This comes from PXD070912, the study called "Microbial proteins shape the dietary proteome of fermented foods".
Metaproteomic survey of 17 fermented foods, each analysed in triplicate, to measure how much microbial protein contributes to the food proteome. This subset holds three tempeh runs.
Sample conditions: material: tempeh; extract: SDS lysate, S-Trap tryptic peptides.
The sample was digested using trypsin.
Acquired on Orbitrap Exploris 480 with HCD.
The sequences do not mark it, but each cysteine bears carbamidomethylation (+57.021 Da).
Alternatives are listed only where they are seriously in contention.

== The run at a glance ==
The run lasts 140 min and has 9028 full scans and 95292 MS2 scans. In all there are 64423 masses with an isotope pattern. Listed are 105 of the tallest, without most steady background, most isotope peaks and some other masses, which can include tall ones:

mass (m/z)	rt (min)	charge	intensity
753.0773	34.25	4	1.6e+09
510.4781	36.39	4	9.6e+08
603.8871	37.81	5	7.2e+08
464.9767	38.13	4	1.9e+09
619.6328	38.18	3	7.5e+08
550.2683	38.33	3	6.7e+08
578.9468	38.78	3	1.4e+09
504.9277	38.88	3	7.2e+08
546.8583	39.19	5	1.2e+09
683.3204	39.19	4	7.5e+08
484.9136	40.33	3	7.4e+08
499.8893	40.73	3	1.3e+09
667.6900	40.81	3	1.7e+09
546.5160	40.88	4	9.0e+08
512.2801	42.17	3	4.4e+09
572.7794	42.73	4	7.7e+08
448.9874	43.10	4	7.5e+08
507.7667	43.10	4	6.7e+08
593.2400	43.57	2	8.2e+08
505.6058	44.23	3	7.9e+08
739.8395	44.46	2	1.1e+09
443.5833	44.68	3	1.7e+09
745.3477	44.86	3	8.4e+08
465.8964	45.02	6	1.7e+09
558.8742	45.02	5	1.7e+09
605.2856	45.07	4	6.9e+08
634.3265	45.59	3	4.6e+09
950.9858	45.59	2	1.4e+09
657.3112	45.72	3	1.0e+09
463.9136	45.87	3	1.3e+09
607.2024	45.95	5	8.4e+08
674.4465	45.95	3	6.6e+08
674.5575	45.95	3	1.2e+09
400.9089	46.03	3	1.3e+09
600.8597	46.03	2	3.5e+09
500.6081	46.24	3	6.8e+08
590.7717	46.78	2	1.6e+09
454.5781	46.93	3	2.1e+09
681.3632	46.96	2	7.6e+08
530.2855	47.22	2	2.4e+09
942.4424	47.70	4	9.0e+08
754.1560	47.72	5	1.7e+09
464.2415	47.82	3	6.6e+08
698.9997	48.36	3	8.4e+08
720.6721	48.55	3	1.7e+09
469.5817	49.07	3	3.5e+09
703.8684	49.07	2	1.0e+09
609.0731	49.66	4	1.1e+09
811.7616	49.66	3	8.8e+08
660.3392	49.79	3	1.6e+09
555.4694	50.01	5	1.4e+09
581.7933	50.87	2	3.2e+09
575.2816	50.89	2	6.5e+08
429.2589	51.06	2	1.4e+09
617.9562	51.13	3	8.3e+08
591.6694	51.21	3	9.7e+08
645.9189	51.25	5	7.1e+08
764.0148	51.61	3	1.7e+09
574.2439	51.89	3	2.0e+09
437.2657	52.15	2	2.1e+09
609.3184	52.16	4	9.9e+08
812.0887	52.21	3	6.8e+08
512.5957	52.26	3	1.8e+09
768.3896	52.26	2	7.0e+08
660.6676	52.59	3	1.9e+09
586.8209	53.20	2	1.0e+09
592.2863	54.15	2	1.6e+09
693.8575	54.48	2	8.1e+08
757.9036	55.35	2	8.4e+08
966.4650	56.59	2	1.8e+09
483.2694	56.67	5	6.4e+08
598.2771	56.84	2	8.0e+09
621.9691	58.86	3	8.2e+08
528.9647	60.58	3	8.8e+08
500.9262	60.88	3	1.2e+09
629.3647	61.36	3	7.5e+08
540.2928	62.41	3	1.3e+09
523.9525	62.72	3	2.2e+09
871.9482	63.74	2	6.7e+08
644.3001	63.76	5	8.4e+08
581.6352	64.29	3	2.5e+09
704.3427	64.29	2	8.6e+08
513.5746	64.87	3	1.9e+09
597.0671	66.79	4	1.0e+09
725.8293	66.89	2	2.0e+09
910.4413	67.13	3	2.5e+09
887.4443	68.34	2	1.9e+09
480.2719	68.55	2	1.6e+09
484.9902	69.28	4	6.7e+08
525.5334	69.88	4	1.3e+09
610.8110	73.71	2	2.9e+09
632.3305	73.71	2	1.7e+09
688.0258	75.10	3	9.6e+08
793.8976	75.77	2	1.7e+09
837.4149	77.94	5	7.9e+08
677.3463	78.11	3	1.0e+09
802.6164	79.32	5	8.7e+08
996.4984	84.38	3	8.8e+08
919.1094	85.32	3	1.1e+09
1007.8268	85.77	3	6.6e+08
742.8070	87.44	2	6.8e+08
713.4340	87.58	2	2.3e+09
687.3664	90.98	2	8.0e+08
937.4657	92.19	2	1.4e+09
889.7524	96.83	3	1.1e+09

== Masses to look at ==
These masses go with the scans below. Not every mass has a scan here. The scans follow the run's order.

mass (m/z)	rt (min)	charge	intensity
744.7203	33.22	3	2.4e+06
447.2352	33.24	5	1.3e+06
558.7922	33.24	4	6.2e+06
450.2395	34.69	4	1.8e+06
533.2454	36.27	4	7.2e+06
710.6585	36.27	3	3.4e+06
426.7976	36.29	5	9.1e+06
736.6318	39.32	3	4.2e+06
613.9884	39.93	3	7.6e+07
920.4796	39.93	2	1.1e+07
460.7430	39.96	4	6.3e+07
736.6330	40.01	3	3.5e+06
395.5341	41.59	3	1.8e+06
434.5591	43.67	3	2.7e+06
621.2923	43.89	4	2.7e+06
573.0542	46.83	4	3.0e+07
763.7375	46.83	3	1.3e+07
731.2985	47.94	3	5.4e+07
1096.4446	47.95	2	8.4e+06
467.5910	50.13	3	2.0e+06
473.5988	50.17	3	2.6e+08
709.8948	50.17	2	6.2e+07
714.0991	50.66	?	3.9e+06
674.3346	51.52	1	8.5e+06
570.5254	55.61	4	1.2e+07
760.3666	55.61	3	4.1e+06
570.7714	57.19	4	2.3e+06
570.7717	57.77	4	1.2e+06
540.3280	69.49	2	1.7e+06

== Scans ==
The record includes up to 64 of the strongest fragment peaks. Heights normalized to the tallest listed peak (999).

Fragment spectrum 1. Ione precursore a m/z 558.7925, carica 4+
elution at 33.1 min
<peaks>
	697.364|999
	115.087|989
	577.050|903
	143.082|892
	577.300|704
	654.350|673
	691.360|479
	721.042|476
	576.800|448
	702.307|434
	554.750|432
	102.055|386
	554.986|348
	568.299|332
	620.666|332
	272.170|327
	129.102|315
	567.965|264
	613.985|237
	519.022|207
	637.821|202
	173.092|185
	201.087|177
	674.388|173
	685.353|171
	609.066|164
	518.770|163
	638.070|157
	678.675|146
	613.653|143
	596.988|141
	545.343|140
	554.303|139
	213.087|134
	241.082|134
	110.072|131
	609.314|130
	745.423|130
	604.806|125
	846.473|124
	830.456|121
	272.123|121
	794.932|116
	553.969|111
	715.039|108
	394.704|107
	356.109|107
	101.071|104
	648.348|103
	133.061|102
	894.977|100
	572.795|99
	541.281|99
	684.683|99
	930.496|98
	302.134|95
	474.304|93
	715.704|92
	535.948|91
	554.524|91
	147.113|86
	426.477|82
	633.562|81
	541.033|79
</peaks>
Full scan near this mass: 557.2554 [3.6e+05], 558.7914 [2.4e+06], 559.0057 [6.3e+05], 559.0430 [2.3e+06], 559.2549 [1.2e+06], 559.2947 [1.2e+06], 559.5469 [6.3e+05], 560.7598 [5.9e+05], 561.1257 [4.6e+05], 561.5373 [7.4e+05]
Plausible peptides:
- AAETAEAAKNKTAETAEAAKQK 99%
Peaks accounted for: 147.113 y1 | 474.304 y4 | 545.343 y5 | 674.388 y6 | 745.423 y7 | 846.473 y8 | 794.932 y15 2+ | 830.456 y16 2+ | 553.969 y16 3+ | 894.977 y17 2+ | 596.988 y17 3+ | 930.496 y18 2+ | 620.666 y18 3+ | 654.350 y19 3+ | 697.364 y20 3+ | 721.042 y21 3+ | 541.033 y21 4+ | 143.082 b2 | 272.123 b3 | 129.102 y1-H2O | 115.087 a2 | 302.134 AET internal | 101.071 immonium Q | 102.055 immonium E | 541.281 y21 4+ 13C | 554.303 y16 3+ 13C

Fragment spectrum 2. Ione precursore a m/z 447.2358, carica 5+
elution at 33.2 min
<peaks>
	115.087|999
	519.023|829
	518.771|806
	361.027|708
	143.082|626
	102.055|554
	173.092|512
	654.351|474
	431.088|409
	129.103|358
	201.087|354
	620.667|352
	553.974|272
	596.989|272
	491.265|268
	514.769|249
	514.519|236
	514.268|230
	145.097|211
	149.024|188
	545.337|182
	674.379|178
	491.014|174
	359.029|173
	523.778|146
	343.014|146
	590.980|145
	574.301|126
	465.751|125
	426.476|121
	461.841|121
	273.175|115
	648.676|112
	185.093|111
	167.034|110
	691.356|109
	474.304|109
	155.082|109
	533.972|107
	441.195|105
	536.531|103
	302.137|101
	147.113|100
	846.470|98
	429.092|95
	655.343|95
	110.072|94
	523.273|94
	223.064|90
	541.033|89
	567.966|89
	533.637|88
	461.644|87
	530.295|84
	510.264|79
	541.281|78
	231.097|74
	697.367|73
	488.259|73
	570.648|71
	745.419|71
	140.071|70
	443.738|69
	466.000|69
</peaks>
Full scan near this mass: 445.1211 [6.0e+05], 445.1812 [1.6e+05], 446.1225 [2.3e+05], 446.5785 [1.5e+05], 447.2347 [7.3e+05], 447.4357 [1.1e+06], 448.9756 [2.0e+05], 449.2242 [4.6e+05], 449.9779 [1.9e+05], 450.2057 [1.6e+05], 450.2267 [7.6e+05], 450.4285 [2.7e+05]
The same neutral mass as scan 1, in a different charge state and at about the same time. Recurring here: that scan's y6, y7, y8, y16 3+, y17 3+, y18 3+, y19 3+ and y20 3+.
Plausible peptides:
- AAETAEAAKNKTAETAEAAKQK 99%
Peaks accounted for: 147.113 y1 | 474.304 y4 | 545.337 y5 | 273.175 y5 2+ | 674.379 y6 | 745.419 y7 | 846.470 y8 | 488.259 y9 2+ | 523.778 y10 2+ | 574.301 y11 2+ | 530.295 y15 3+ | 553.974 y16 3+ | 596.989 y17 3+ | 620.667 y18 3+ | 654.351 y19 3+ | 697.367 y20 3+ | 143.082 b2 | 129.103 y1-H2O | 514.769 y10-H2O 2+ | 115.087 a2 | 302.137 AET internal | 102.055 immonium E

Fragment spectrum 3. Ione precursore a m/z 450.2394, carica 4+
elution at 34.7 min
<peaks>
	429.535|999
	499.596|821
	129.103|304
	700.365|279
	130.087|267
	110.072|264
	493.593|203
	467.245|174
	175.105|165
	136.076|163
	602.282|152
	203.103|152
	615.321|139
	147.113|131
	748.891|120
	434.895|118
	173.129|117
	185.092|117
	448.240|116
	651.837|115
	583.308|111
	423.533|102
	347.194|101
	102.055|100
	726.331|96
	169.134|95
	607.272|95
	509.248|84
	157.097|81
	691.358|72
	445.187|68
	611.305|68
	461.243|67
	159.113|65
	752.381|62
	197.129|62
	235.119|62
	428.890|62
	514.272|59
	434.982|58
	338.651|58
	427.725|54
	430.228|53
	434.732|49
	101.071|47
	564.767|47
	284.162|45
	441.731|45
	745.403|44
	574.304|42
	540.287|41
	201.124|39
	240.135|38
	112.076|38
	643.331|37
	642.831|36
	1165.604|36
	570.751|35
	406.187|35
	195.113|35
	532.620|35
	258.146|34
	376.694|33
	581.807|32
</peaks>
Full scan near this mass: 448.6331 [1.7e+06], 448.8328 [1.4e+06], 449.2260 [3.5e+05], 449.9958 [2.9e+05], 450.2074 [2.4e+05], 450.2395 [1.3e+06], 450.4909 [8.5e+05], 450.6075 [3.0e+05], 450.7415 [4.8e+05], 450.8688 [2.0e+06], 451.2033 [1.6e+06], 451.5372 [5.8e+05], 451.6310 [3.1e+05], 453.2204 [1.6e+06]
Plausible peptides:
- TTVPPHSVQVHTTTHR 99%
Peaks accounted for: 514.272 y4 | 615.321 y5 | 752.381 y6 | 376.694 y6 2+ | 1165.604 y10 | 583.308 y10 2+ | 651.837 y11 2+ | 434.895 y11 3+ | 700.365 y12 2+ | 467.245 y12 3+ | 748.891 y13 2+ | 499.596 y13 3+ | 532.620 y14 3+ | 203.103 b2 | 428.890 b12 3+ | 574.304 y10-H2O 2+ | 643.331 y11-NH3 2+ | 691.358 y12-H2O 2+ | 185.092 b2-H2O | 284.162 b3-H2O | 175.105 a2 | 169.134 VP-CO internal | 173.129 TV-CO internal | 195.113 PP internal | 197.129 VP internal | 201.124 TV internal | 235.119 PH internal | 101.071 immonium Q | 110.072 immonium H
Probable second peptide in the scan: M[+15.9949]GEYKDYTAEK [z=3] - 147.113 y1 | 347.194 y3 | 448.240 y4 | 611.305 y5 | 726.331 y6

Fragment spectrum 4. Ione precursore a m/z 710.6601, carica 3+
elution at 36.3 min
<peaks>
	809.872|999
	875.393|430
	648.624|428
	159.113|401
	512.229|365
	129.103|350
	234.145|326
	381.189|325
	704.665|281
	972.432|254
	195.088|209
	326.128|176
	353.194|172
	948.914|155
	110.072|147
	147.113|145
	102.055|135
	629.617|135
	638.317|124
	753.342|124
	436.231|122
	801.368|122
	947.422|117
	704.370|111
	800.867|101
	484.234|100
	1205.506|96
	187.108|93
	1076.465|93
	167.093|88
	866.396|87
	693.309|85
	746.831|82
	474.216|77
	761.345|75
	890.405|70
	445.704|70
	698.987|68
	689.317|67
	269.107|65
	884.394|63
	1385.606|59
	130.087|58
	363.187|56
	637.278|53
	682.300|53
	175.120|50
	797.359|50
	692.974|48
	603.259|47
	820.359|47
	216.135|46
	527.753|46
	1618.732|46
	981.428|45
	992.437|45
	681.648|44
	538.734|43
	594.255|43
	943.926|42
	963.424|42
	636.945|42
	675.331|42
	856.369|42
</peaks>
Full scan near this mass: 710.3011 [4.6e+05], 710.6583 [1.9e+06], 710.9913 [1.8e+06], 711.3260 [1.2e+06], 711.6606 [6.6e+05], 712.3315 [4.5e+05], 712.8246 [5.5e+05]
Plausible peptides:
- SVGHMPSTKEEGHDFQESK 99%
Peaks accounted for: 147.113 y1 | 234.145 y2 | 363.187 y3 | 638.317 y5 | 753.342 y6 | 890.405 y7 | 445.704 y7 2+ | 947.422 y8 | 474.216 y8 2+ | 1076.465 y9 | 538.734 y9 2+ | 1205.506 y10 | 603.259 y10 2+ | 761.345 y13 2+ | 1618.732 y14 | 809.872 y14 2+ | 875.393 y15 2+ | 943.926 y16 2+ | 629.617 y16 3+ | 972.432 y17 2+ | 648.624 y17 3+ | 681.648 y18 3+ | 187.108 b2 | 381.189 b4 | 512.229 b5 | 797.359 b8 | 527.753 b10 2+ | 689.317 b13 2+ | 746.831 b14 2+ | 820.359 b15 2+ | 884.394 b16 2+ | 948.914 b17 2+ | 992.437 b18 2+ | 129.103 y1-H2O | 130.087 y1-NH3 | 594.255 y10-H2O 2+ | 800.867 y14-H2O 2+ | 866.396 y15-H2O 2+ | 963.424 y17-H2O 2+ | 159.113 a2 | 216.135 a3 | 353.194 a4 | 484.234 a5 | 167.093 GH-CO internal | 195.088 GH internal | 269.107 HM internal | 326.128 GHM internal | 102.055 immonium E | 110.072 immonium H | 801.368 y14-H2O 2+ 13C

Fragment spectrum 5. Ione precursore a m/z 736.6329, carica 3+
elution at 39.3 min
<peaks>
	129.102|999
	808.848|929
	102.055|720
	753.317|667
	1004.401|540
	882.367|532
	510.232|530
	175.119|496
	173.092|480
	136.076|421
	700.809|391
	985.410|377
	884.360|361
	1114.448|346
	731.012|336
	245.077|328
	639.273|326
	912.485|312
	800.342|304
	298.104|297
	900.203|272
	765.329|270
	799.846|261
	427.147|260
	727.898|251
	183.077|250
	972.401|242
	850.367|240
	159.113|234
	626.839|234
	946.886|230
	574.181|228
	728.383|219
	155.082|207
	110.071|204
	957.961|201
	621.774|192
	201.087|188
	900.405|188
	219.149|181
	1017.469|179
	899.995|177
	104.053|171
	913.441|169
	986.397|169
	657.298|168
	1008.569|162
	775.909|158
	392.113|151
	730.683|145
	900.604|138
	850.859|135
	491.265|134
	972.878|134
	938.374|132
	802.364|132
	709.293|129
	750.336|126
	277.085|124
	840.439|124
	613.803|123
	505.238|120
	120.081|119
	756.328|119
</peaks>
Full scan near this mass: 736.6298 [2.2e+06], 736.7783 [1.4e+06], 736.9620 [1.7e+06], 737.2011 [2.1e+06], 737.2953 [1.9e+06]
Plausible peptides:
- EADEM[+15.9949]SESAKETMNEGYDR 99%
Peaks accounted for: 175.119 y1 | 510.232 y4 | 639.273 y5 | 753.317 y6 | 884.360 y7 | 985.410 y8 | 1114.448 y9 | 621.774 y10 2+ | 657.298 y11 2+ | 700.809 y12 2+ | 765.329 y13 2+ | 808.848 y14 2+ | 882.367 y15 2+ | 946.886 y16 2+ | 1004.401 y17 2+ | 201.087 b2 | 756.328 y13-H2O 2+ | 799.846 y14-H2O 2+ | 800.342 y14-NH3 2+ | 850.367 y15-CH4SO 2+ | 938.374 y16-NH3 2+ | 972.401 y17-CH4SO 2+ | 183.077 b2-H2O | 298.104 b3-H2O | 427.147 b4-H2O | 574.181 b5-H2O | 102.055 a1 | 173.092 a2 | 245.077 DE internal | 277.085 EM[+15.9949] internal | 392.113 DEM[+15.9949] internal | 104.053 immonium M | 136.076 immonium Y

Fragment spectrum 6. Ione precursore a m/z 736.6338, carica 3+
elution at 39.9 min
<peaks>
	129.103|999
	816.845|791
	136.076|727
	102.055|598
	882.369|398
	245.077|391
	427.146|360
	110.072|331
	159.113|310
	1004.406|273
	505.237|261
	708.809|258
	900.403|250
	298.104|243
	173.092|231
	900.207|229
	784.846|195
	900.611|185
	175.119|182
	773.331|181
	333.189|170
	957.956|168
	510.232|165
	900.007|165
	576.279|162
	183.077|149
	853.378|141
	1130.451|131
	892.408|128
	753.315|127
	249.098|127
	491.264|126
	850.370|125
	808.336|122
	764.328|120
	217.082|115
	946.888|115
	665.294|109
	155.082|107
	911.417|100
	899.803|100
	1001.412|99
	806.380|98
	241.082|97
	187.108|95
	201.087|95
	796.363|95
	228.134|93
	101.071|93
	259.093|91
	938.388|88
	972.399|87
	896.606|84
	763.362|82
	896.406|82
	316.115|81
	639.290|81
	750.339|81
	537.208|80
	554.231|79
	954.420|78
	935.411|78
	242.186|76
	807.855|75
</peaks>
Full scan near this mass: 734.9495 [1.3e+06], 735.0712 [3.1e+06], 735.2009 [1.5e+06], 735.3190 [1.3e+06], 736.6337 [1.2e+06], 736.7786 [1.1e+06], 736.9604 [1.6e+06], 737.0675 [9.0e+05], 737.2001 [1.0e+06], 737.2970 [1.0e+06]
The same precursor as scan 5. A modification may sit on another residue here, which would move the fragments between the two sites. Recurring here: that scan's b2, y1, y4, y6, y15 2+, y16 2+ and y17 2+.
Plausible peptides:
- EADEMSESAKETM[+15.9949]NEGYDR 99%
Peaks accounted for: 175.119 y1 | 510.232 y4 | 753.315 y6 | 1001.412 y8 | 1130.451 y9 | 665.294 y11 2+ | 708.809 y12 2+ | 773.331 y13 2+ | 816.845 y14 2+ | 882.369 y15 2+ | 946.888 y16 2+ | 1004.406 y17 2+ | 201.087 b2 | 316.115 b3 | 764.328 y13-H2O 2+ | 784.846 y14-CH4SO 2+ | 808.336 y14-NH3 2+ | 850.370 y15-CH4SO 2+ | 972.399 y17-CH4SO 2+ | 183.077 b2-H2O | 298.104 b3-H2O | 427.146 b4-H2O | 102.055 a1 | 173.092 a2 | 217.082 SE internal | 245.077 DE internal | 136.076 immonium Y

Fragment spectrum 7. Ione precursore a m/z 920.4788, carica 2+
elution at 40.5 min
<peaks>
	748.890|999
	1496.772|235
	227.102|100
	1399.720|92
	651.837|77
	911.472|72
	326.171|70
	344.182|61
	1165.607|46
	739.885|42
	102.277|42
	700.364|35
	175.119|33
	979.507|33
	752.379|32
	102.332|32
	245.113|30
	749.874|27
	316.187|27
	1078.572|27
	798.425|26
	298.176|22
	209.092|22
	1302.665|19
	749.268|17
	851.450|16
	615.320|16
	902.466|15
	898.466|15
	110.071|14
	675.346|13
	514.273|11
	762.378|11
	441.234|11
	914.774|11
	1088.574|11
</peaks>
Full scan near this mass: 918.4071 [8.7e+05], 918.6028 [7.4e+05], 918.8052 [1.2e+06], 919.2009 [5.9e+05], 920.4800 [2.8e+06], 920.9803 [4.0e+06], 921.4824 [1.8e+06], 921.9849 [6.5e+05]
Against scan 3, the neutral mass is about 42.01 Da heavier. Recurring here: that scan's y4, y5, y6, y10, y11 2+, y12 2+ and y13 2+. Moved by the same mass: scan 3's b2 to 245.113.
Plausible peptides:
- [+42.0106]-TTVPPHSVQVHTTTHR 99%
Peaks accounted for: 175.119 y1 | 514.273 y4 | 615.320 y5 | 752.379 y6 | 851.450 y7 | 979.507 y8 | 1078.572 y9 | 1165.607 y10 | 1302.665 y11 | 651.837 y11 2+ | 1399.720 y12 | 700.364 y12 2+ | 1496.772 y13 | 748.890 y13 2+ | 798.425 y14 2+ | 245.113 b2 | 344.182 b3 | 441.234 b4 | 675.346 b6 | 762.378 b7 | 1088.574 b10 | 739.885 y13-H2O 2+ | 227.102 b2-H2O | 326.171 b3-H2O | 316.187 a3 | 911.472 precursor-H2O 2+ | 298.176 TVP internal | 110.071 immonium H

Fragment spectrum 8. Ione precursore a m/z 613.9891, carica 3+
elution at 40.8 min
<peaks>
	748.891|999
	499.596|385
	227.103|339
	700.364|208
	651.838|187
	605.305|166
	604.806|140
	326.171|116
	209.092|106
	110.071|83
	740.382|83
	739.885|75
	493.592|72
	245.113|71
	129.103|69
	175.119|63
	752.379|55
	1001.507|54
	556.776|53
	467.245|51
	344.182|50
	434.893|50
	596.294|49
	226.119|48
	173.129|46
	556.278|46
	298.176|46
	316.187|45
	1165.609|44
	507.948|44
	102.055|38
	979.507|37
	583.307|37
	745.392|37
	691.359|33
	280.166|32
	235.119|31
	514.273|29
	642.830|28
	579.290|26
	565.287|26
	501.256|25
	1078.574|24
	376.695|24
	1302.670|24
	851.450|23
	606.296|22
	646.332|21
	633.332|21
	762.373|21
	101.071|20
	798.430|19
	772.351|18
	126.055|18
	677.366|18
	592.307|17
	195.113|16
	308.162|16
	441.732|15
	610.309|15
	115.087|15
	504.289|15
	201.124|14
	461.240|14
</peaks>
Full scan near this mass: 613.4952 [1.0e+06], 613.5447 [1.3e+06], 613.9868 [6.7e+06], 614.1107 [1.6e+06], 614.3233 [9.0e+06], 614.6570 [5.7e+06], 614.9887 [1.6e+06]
The same neutral mass as scan 7, at another charge and at about the same time. Recurring here: that scan's y8, y9, y10, y11, y11 2+, y12 2+, y13 2+ and y14 2+.
Plausible peptides:
- [+42.0106]-TTVPPHSVQVHTTTHR 99%
Peaks accounted for: 175.119 y1 | 514.273 y4 | 308.162 y5 2+ | 752.379 y6 | 376.695 y6 2+ | 851.450 y7 | 979.507 y8 | 1078.574 y9 | 1165.609 y10 | 583.307 y10 2+ | 1302.670 y11 | 651.838 y11 2+ | 700.364 y12 2+ | 748.891 y13 2+ | 499.596 y13 3+ | 798.430 y14 2+ | 245.113 b2 | 344.182 b3 | 762.373 b7 | 642.830 y11-H2O 2+ | 691.359 y12-H2O 2+ | 739.885 y13-H2O 2+ | 740.382 y13-NH3 2+ | 227.103 b2-H2O | 326.171 b3-H2O | 604.806 b11-NH3 2+ | 316.187 a3 | 173.129 TV-CO internal | 195.113 PP internal | 201.124 TV internal | 235.119 PH internal | 280.166 TVP-H2O internal | 298.176 TVP internal | 646.332 PPHSVQ internal | 101.071 immonium Q | 110.071 immonium H | 605.305 b11-NH3 2+ 13C

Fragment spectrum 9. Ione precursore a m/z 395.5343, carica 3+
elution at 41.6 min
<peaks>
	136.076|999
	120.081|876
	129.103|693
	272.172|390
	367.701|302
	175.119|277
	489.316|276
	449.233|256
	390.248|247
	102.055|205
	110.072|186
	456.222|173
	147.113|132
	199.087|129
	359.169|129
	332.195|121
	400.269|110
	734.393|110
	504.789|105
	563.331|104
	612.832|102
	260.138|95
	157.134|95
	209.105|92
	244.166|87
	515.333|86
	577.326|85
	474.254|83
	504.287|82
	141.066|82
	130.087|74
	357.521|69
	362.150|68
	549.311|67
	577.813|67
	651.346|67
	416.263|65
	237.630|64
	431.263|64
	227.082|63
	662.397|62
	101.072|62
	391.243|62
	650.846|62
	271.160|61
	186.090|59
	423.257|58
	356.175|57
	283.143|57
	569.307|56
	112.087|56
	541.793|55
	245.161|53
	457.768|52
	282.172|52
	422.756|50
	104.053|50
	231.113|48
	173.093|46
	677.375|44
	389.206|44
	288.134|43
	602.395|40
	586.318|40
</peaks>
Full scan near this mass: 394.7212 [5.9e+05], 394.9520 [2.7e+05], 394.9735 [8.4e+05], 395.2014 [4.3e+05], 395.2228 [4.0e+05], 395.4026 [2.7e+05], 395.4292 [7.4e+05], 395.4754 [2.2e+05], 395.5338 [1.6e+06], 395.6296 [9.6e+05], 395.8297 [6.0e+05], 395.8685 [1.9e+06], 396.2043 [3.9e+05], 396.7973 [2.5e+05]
Plausible peptides:
- GT[-18.0106]FYGNYKPR 85%
Peaks accounted for: 175.119 y1 | 272.172 y2 | 400.269 y3 | 563.331 y4 | 282.172 y4 2+ | 677.375 y5 | 734.393 y6 | 367.701 y6 2+ | 449.233 y7 2+ | 141.066 b2 | 288.134 b3 | 260.138 a3 | 231.113 T[-18.0106]F internal | 112.087 immonium R-NH3 | 120.081 immonium F | 136.076 immonium Y

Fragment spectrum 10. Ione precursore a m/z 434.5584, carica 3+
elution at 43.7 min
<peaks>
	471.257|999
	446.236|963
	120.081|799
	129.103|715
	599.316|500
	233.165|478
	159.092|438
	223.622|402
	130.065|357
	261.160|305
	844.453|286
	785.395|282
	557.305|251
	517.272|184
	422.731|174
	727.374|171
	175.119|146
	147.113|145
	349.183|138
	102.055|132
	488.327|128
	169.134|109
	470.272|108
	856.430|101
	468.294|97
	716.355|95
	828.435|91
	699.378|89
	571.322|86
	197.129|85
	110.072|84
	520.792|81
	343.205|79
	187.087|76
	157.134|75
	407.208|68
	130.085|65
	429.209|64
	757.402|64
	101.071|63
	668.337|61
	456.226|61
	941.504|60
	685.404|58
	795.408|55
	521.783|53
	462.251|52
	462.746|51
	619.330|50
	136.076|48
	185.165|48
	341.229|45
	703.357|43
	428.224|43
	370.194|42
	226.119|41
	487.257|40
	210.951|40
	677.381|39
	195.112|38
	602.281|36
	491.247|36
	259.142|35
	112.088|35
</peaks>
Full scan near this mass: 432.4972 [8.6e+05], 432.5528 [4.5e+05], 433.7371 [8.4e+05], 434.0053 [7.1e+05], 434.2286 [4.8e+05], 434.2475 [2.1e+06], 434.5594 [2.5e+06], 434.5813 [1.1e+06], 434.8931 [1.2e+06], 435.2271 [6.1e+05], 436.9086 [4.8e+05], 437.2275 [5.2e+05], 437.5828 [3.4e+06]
Plausible peptides:
- RIAEEWAPSSR 99%
Peaks accounted for: 175.119 y1 | 349.183 y3 | 446.236 y4 | 223.622 y4 2+ | 517.272 y5 | 259.142 y5 2+ | 703.357 y6 | 341.229 b3 | 470.272 b4 | 599.316 b5 | 785.395 b6 | 856.430 b7 | 428.224 y4-H2O | 429.209 y4-NH3 | 571.322 a5 | 757.402 a6 | 828.435 a7 | 102.055 immonium E | 112.088 immonium R-NH3 | 159.092 immonium W

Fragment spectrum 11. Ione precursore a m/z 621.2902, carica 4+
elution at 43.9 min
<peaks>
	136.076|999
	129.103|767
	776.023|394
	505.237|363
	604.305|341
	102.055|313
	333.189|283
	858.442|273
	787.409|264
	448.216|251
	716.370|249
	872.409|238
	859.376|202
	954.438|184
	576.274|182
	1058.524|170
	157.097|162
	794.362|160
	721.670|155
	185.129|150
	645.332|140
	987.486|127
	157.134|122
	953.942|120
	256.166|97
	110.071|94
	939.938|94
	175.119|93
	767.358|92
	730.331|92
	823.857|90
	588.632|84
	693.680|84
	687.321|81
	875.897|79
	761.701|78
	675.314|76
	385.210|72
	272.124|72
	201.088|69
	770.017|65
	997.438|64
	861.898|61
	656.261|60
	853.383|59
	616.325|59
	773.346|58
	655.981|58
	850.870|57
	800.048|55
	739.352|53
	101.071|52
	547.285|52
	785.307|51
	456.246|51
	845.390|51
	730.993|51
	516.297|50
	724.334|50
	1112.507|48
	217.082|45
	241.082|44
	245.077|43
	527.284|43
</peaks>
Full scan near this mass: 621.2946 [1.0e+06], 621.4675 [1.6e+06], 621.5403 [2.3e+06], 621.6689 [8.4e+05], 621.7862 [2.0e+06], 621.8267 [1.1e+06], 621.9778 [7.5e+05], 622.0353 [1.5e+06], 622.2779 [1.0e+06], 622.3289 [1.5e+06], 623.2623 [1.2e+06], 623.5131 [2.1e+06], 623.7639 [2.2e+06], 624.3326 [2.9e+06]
Plausible peptides:
- GVYGIDTDRQQHGTTGGYAGDTGR 90%
Peaks accounted for: 175.119 y1 | 333.189 y3 | 448.216 y4 | 505.237 y5 | 576.274 y6 | 853.383 y9 | 954.438 y10 | 1112.507 y12 | 721.670 y21 3+ | 776.023 y22 3+ | 157.097 b2 | 872.409 b17 2+ | 953.942 b18 2+ | 770.017 b23 3+ | 129.103 a2 | 217.082 DT internal | 101.071 immonium Q | 110.071 immonium H | 136.076 immonium Y

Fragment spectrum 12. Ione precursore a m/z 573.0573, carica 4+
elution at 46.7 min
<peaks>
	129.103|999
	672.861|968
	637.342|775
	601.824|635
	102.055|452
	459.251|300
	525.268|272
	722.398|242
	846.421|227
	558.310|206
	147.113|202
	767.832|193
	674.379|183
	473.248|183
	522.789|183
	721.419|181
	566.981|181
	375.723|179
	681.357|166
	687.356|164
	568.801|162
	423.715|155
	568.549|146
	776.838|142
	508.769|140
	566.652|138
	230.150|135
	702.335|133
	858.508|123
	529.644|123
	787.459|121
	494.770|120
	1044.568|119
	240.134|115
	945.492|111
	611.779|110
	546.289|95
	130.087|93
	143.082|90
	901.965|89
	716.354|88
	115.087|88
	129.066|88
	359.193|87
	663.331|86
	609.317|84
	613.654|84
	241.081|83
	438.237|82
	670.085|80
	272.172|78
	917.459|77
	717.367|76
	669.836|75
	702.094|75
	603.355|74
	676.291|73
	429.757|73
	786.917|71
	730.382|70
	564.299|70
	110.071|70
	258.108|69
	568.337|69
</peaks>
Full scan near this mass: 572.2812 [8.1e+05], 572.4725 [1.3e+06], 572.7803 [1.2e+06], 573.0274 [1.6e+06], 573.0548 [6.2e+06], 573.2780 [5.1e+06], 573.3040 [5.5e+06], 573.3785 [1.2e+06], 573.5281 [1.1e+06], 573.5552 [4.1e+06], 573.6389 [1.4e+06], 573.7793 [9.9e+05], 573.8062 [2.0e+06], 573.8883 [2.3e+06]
Plausible peptides:
- TKEKTEEVAASAGEALKNVGEK 99%
Peaks accounted for: 147.113 y1 | 546.289 y5 | 674.379 y6 | 858.508 y8 | 429.757 y8 2+ | 1044.568 y10 | 522.789 y10 2+ | 558.310 y11 2+ | 601.824 y12 2+ | 637.342 y13 2+ | 672.861 y14 2+ | 722.398 y15 2+ | 786.917 y16 2+ | 901.965 y18 2+ | 687.356 y20 3+ | 230.150 b2 | 359.193 b3 | 846.421 b7 | 423.715 b7 2+ | 945.492 b8 | 473.248 b8 2+ | 508.769 b9 2+ | 716.354 b14 2+ | 129.103 y1-H2O | 130.087 y1-NH3 | 568.549 precursor-H2O 4+ | 568.801 precursor-NH3 4+ | 115.087 AA-CO internal | 129.066 AG internal | 143.082 AA internal | 258.108 AGE internal | 102.055 immonium E

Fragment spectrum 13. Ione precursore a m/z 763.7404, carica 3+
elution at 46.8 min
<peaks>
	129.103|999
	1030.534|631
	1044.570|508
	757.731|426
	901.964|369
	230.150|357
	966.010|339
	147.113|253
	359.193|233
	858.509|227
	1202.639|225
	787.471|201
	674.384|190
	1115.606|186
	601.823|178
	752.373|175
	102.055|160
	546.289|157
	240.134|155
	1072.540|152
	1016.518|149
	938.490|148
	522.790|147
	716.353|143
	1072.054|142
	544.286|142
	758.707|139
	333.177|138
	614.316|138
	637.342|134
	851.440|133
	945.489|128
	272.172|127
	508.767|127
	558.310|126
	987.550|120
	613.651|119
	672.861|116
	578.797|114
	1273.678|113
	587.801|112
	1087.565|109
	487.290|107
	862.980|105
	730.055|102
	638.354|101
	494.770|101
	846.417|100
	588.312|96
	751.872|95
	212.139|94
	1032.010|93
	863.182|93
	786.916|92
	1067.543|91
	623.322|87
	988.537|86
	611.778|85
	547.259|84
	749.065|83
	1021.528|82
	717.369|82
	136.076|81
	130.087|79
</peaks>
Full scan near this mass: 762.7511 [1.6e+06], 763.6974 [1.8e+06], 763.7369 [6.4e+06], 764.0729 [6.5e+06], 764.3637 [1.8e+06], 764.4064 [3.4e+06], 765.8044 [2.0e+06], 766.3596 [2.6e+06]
Same neutral mass as scan 12, at another charge and at about the same time. The peaks in common include that scan's y10, y10 2+, y11 2+, y12 2+, y13 2+, y14 2+, y16 2+ and y18 2+.
Plausible peptides:
- TKEKTEEVAASAGEALKNVGEK 99%
Peaks accounted for: 147.113 y1 | 333.177 y3 | 546.289 y5 | 674.384 y6 | 787.471 y7 | 858.509 y8 | 987.550 y9 | 1044.570 y10 | 522.790 y10 2+ | 1115.606 y11 | 558.310 y11 2+ | 1202.639 y12 | 601.823 y12 2+ | 1273.678 y13 | 637.342 y13 2+ | 672.861 y14 2+ | 786.916 y16 2+ | 851.440 y17 2+ | 901.964 y18 2+ | 966.010 y19 2+ | 1030.534 y20 2+ | 730.055 y21 3+ | 230.150 b2 | 359.193 b3 | 487.290 b4 | 846.417 b7 | 945.489 b8 | 1016.518 b9 | 508.767 b9 2+ | 1087.565 b10 | 544.286 b10 2+ | 587.801 b11 2+ | 623.322 b12 2+ | 716.353 b14 2+ | 751.872 b15 2+ | 1072.054 b21 2+ | 129.103 y1-H2O | 130.087 y1-NH3 | 1021.528 y20-H2O 2+ | 212.139 b2-H2O | 578.797 b11-H2O 2+ | 614.316 b12-H2O 2+ | 988.537 a9 | 757.731 precursor-H2O 3+ | 102.055 immonium E

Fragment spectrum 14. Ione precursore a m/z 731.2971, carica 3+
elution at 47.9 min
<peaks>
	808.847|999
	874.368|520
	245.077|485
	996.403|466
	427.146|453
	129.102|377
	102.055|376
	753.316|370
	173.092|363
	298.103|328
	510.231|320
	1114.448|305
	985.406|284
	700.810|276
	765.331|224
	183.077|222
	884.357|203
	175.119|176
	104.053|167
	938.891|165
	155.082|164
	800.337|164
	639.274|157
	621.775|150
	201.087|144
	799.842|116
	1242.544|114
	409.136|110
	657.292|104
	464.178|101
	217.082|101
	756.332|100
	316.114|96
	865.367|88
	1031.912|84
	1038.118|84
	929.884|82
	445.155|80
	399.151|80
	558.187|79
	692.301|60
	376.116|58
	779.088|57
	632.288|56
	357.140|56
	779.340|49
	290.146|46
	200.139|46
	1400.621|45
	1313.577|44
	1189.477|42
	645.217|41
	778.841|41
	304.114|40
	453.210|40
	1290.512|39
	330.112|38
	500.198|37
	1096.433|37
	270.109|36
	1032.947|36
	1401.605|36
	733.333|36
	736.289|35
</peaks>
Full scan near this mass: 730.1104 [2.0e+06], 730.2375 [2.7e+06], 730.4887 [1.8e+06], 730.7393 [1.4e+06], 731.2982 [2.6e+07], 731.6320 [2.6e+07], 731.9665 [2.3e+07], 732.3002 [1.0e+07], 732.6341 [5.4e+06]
Relative to scan 5, this peptide measures about 16.01 Da lighter. The peaks in common include that scan's y7, y8, y9, y10 2+, y11 2+, y12 2+, y13 2+ and y14 2+. Moved by the same mass, divided by the ion's charge: scan 5's y15 2+ to 874.368, y16 2+ to 938.891, y17 2+ to 996.403.
Plausible peptides:
- EADEMSESAKETMNEGYDR 99%
Peaks accounted for: 175.119 y1 | 290.146 y2 | 453.210 y3 | 510.231 y4 | 639.274 y5 | 753.316 y6 | 884.357 y7 | 985.406 y8 | 1114.448 y9 | 1242.544 y10 | 621.775 y10 2+ | 1313.577 y11 | 657.292 y11 2+ | 1400.621 y12 | 700.810 y12 2+ | 765.331 y13 2+ | 808.847 y14 2+ | 874.368 y15 2+ | 938.891 y16 2+ | 996.403 y17 2+ | 1031.912 y18 2+ | 201.087 b2 | 316.114 b3 | 445.155 b4 | 736.289 y6-NH3 | 1096.433 y9-H2O | 692.301 y12-NH3 2+ | 756.332 y13-H2O 2+ | 799.842 y14-H2O 2+ | 800.337 y14-NH3 2+ | 865.367 y15-H2O 2+ | 929.884 y16-H2O 2+ | 183.077 b2-H2O | 298.103 b3-H2O | 427.146 b4-H2O | 558.187 b5-H2O | 645.217 b6-H2O | 1189.477 b11-H2O | 1290.512 b12-H2O | 102.055 a1 | 173.092 a2 | 200.139 AK internal | 217.082 SE internal | 245.077 DE internal | 304.114 SES internal | 376.116 DEM internal | 464.178 NEGY internal | 104.053 immonium M

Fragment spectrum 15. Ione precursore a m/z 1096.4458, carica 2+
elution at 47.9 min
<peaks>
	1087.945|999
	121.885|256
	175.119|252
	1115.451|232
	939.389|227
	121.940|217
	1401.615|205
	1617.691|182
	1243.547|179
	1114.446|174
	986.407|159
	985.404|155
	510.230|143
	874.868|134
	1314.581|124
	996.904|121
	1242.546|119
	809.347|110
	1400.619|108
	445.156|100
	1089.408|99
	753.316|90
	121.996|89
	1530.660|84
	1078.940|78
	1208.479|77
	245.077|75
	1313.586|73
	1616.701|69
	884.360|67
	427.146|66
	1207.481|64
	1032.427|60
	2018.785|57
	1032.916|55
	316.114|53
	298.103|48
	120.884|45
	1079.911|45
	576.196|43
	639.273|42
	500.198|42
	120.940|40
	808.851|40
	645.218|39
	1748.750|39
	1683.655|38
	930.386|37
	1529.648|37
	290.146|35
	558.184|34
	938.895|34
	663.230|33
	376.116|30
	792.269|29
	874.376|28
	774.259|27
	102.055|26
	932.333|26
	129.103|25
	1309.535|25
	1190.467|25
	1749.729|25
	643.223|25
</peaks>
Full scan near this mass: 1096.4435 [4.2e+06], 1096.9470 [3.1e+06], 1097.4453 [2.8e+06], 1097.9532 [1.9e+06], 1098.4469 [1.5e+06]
The same neutral mass as scan 14, in a different charge state and at about the same time. The peaks in common include scan 14's y8, y9, y10, y11, y12, y14 2+, y15 2+ and y16 2+.
Plausible peptides:
- EADEMSESAKETMNEGYDR 99%
Peaks accounted for: 175.119 y1 | 290.146 y2 | 510.230 y4 | 639.273 y5 | 753.316 y6 | 884.360 y7 | 985.404 y8 | 1114.446 y9 | 1242.546 y10 | 1313.586 y11 | 1400.619 y12 | 1529.648 y13 | 1616.701 y14 | 808.851 y14 2+ | 874.376 y15 2+ | 938.895 y16 2+ | 316.114 b3 | 445.156 b4 | 576.196 b5 | 663.230 b6 | 792.269 b7 | 1207.481 b11 | 930.386 y16-NH3 2+ | 298.103 b3-H2O | 427.146 b4-H2O | 558.184 b5-H2O | 645.218 b6-H2O | 774.259 b7-H2O | 932.333 b9-H2O | 102.055 a1 | 245.077 DE internal | 376.116 DEM internal | 986.407 y8 13C | 1115.451 y9 13C | 1208.479 b11 13C | 1243.547 y10 13C

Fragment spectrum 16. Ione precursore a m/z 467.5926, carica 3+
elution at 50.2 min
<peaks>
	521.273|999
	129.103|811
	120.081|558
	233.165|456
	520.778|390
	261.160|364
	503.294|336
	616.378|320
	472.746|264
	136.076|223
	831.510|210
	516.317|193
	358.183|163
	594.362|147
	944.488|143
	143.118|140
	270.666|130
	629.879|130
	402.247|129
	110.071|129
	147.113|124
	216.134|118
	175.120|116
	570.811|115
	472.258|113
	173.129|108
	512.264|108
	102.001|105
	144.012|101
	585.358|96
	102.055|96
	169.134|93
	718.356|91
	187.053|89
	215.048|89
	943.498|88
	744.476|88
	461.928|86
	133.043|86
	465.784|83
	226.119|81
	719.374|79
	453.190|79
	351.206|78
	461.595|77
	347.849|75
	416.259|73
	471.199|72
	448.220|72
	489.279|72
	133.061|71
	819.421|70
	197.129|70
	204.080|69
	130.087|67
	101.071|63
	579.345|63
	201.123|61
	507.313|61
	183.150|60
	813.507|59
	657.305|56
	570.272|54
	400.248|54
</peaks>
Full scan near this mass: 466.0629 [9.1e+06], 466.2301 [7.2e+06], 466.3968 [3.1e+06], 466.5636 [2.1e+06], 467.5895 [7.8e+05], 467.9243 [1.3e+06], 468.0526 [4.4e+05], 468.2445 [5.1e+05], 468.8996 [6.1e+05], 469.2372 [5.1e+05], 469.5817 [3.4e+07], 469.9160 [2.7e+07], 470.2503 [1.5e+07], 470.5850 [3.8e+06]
Plausible peptides: no peptide assigned

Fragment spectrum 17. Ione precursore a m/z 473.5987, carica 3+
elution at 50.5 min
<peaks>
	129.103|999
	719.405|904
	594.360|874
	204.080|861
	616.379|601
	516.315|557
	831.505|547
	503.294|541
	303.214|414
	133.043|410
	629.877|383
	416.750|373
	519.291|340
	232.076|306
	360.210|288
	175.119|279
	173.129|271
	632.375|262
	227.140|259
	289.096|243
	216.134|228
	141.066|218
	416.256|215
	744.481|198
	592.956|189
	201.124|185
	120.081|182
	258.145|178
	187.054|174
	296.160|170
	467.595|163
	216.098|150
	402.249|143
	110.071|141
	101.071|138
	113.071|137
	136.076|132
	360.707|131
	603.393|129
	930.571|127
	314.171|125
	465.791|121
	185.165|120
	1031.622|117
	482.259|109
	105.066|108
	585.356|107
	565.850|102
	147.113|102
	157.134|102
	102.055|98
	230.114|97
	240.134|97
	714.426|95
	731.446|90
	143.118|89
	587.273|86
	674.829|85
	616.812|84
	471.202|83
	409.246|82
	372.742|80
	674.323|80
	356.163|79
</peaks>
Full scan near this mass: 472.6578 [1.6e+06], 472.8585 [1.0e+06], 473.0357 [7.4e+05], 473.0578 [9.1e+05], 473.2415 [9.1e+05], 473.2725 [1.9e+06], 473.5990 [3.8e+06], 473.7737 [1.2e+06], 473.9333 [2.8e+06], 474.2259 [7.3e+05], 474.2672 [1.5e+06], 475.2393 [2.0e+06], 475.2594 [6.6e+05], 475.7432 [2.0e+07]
Plausible peptides:
- CAGVTVSKLTLNR 99%
Peaks accounted for: 175.119 y1 | 402.249 y3 | 503.294 y4 | 616.379 y5 | 744.481 y6 | 372.742 y6 2+ | 831.505 y7 | 416.256 y7 2+ | 930.571 y8 | 465.791 y8 2+ | 1031.622 y9 | 516.315 y9 2+ | 565.850 y10 2+ | 594.360 y11 2+ | 629.877 y12 2+ | 232.076 b2 | 289.096 b3 | 585.356 y11-H2O 2+ | 471.202 b5-H2O | 133.043 a1 | 204.080 a2 | 467.595 precursor-H2O 3+ | 173.129 VT-CO internal | 201.124 VT internal | 216.134 SK internal | 240.134 GVT-H2O internal | 258.145 GVT internal

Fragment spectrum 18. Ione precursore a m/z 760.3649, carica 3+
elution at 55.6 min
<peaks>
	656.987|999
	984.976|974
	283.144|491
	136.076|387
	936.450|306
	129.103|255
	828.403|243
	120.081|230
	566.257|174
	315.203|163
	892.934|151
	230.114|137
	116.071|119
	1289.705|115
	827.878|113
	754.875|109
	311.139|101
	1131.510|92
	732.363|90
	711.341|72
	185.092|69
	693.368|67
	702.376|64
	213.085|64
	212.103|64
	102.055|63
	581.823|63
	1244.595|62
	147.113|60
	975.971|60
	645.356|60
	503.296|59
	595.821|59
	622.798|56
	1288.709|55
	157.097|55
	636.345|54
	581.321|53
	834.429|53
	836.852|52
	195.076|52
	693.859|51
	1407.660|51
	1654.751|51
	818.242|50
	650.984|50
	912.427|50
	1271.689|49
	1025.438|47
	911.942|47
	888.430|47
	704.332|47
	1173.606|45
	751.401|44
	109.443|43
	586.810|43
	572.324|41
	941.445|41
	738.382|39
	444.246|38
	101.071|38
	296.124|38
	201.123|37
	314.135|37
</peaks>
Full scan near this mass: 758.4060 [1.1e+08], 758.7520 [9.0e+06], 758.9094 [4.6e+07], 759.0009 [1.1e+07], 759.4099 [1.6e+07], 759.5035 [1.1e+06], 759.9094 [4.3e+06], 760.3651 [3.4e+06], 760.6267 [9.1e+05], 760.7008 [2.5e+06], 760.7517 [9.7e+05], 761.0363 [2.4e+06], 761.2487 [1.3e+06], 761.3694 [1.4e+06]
Plausible peptides:
- FYPSEFGNDVDRTHAVEPAK 90%
Peaks accounted for: 147.113 y1 | 315.203 y3 | 444.246 y4 | 754.875 y14 2+ | 892.934 y16 2+ | 936.450 y17 2+ | 984.976 y18 2+ | 656.987 y18 3+ | 711.341 y19 3+ | 311.139 b2 | 129.103 y1-H2O | 201.123 y2-NH3 | 975.971 y18-H2O 2+ | 283.144 a2 | 157.097 PS-CO internal | 185.092 PS internal | 296.124 PSE-H2O internal | 314.135 PSE internal | 102.055 immonium E | 120.081 immonium F | 136.076 immonium Y

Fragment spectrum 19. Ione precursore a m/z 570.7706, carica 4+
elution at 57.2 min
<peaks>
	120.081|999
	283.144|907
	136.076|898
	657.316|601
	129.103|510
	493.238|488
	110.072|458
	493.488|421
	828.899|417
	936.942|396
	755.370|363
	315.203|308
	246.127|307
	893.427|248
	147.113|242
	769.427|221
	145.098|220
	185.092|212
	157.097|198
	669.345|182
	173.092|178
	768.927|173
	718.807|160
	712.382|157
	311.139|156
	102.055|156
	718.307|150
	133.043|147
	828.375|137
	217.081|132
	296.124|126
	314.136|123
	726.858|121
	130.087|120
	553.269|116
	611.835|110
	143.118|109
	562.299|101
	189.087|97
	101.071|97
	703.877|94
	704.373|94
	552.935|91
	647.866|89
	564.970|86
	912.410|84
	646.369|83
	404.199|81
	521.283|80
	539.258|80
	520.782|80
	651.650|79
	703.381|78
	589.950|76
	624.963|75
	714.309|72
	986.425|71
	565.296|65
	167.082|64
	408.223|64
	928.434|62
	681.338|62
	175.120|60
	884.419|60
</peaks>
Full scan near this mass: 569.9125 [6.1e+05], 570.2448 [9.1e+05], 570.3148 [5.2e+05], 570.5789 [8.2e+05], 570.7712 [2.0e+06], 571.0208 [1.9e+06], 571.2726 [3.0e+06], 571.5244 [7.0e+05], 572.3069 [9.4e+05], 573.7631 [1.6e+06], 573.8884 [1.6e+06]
Compared with scan 18, the neutral mass is about 0.98 Da heavier. The peaks in common include that scan's b2, y1 and y3. Shifted by that mass, divided by the ion's charge: scan 18's y14 2+ to 755.370, y16 2+ to 893.427, y17 2+ to 936.942, y18 3+ to 657.316.
Plausible peptides:
- FYPSEFGN[+0.9840]DVDRTHAVEPAK 99%
Peaks accounted for: 147.113 y1 | 315.203 y3 | 562.299 y10 2+ | 611.835 y11 2+ | 408.223 y11 3+ | 669.345 y12 2+ | 726.858 y13 2+ | 755.370 y14 2+ | 828.899 y15 2+ | 552.935 y15 3+ | 893.427 y16 2+ | 936.942 y17 2+ | 624.963 y17 3+ | 657.316 y18 3+ | 493.238 y18 4+ | 311.139 b2 | 129.103 y1-H2O | 130.087 y1-NH3 | 884.419 y16-H2O 2+ | 928.434 y17-NH3 2+ | 283.144 a2 | 157.097 PS-CO internal | 167.082 PS-H2O internal | 185.092 PS internal | 189.087 SE-CO internal | 217.081 SE internal | 296.124 PSE-H2O internal | 314.136 PSE internal | 102.055 immonium E | 110.072 immonium H | 120.081 immonium F | 136.076 immonium Y | 493.488 y18 4+ 13C | 553.269 y15 3+ 13C

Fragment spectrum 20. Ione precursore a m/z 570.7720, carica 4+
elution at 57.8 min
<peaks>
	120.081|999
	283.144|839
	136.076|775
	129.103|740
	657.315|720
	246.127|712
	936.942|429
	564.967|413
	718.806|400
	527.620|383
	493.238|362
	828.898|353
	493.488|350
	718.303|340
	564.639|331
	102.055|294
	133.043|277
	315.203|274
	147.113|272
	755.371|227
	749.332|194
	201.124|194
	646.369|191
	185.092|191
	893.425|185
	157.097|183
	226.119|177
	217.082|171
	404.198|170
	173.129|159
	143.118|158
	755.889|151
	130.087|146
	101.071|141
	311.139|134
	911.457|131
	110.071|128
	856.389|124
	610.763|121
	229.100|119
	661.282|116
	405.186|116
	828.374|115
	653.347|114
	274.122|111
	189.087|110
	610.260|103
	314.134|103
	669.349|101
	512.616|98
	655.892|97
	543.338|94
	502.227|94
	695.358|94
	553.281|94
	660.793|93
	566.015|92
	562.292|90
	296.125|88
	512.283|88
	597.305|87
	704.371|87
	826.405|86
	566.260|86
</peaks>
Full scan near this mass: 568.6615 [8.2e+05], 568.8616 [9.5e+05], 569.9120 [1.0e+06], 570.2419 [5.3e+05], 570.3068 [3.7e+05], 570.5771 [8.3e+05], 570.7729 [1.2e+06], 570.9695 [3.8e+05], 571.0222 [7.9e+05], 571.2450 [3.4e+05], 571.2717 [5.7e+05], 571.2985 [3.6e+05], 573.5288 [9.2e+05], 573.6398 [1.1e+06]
Same precursor as scan 19. The peaks in common include that scan's y10 2+, y12 2+, y14 2+, y15 2+, y16 2+, y17 2+, y18 3+ and y18 4+.
Plausible peptides:
- FYPSEFGN[+0.9840]DVDRTHAVEPAK 85%
Peaks accounted for: 147.113 y1 | 315.203 y3 | 562.292 y10 2+ | 669.349 y12 2+ | 755.371 y14 2+ | 828.898 y15 2+ | 893.425 y16 2+ | 936.942 y17 2+ | 657.315 y18 3+ | 493.238 y18 4+ | 311.139 b2 | 129.103 y1-H2O | 130.087 y1-NH3 | 201.124 y2-NH3 | 283.144 a2 | 157.097 PS-CO internal | 185.092 PS internal | 189.087 SE-CO internal | 217.082 SE internal | 296.125 PSE-H2O internal | 314.134 PSE internal | 102.055 immonium E | 110.071 immonium H | 120.081 immonium F | 136.076 immonium Y | 493.488 y18 4+ 13C

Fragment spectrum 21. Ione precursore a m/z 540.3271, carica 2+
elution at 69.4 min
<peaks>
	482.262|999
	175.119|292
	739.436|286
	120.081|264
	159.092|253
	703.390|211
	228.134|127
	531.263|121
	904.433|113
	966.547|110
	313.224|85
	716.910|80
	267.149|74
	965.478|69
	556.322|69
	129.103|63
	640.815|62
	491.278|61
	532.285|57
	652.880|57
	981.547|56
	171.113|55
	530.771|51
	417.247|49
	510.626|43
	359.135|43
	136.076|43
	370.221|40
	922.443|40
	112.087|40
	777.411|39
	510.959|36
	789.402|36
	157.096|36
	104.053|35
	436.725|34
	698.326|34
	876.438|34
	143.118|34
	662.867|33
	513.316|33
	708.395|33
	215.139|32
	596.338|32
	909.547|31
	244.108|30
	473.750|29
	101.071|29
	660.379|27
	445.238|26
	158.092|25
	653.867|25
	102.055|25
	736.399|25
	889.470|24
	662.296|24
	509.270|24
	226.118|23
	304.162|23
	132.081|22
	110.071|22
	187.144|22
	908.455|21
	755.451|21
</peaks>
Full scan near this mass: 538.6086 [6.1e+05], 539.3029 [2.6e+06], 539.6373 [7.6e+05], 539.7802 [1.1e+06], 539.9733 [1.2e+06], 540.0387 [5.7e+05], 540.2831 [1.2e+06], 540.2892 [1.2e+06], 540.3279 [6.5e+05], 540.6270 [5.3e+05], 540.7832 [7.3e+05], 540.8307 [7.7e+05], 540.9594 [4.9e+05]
Plausible peptides:
- IGGLPIVEGPK 50%
Peaks accounted for: 739.436 y7 | 370.221 y7 2+ | 909.547 y9 | 171.113 b2 | 228.134 b3 | 129.103 y1-H2O | 143.118 a2 | 102.055 immonium E

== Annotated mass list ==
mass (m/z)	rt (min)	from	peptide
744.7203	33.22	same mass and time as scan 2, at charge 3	AAETAEAAKNKTAETAEAAKQK
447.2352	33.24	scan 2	AAETAEAAKNKTAETAEAAKQK
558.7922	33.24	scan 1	AAETAEAAKNKTAETAEAAKQK
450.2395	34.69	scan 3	TTVPPHSVQVHTTTHR
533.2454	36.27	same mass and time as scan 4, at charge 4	SVGHMPSTKEEGHDFQESK
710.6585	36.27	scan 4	SVGHMPSTKEEGHDFQESK
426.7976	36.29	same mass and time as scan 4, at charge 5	SVGHMPSTKEEGHDFQESK
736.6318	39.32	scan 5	EADEM[+15.9949]SESAKETMNEGYDR
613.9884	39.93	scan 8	[+42.0106]-TTVPPHSVQVHTTTHR
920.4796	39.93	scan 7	[+42.0106]-TTVPPHSVQVHTTTHR
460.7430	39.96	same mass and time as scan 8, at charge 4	[+42.0106]-TTVPPHSVQVHTTTHR
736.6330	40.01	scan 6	EADEMSESAKETM[+15.9949]NEGYDR
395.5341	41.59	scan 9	GT[-18.0106]FYGNYKPR
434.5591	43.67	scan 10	RIAEEWAPSSR
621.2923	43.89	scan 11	GVYGIDTDRQQHGTTGGYAGDTGR
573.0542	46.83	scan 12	TKEKTEEVAASAGEALKNVGEK
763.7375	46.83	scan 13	TKEKTEEVAASAGEALKNVGEK
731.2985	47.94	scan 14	EADEMSESAKETMNEGYDR
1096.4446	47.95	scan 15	EADEMSESAKETMNEGYDR
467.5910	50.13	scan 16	unlabelled
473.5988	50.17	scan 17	CAGVTVSKLTLNR
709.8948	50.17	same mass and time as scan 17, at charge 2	CAGVTVSKLTLNR
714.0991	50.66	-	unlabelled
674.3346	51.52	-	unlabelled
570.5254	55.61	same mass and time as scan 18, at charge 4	FYPSEFGNDVDRTHAVEPAK
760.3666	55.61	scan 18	FYPSEFGNDVDRTHAVEPAK
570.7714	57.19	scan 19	FYPSEFGN[+0.9840]DVDRTHAVEPAK
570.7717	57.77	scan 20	FYPSEFGN[+0.9840]DVDRTHAVEPAK
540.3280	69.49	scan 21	IGGLPIVEGPK (only a guess)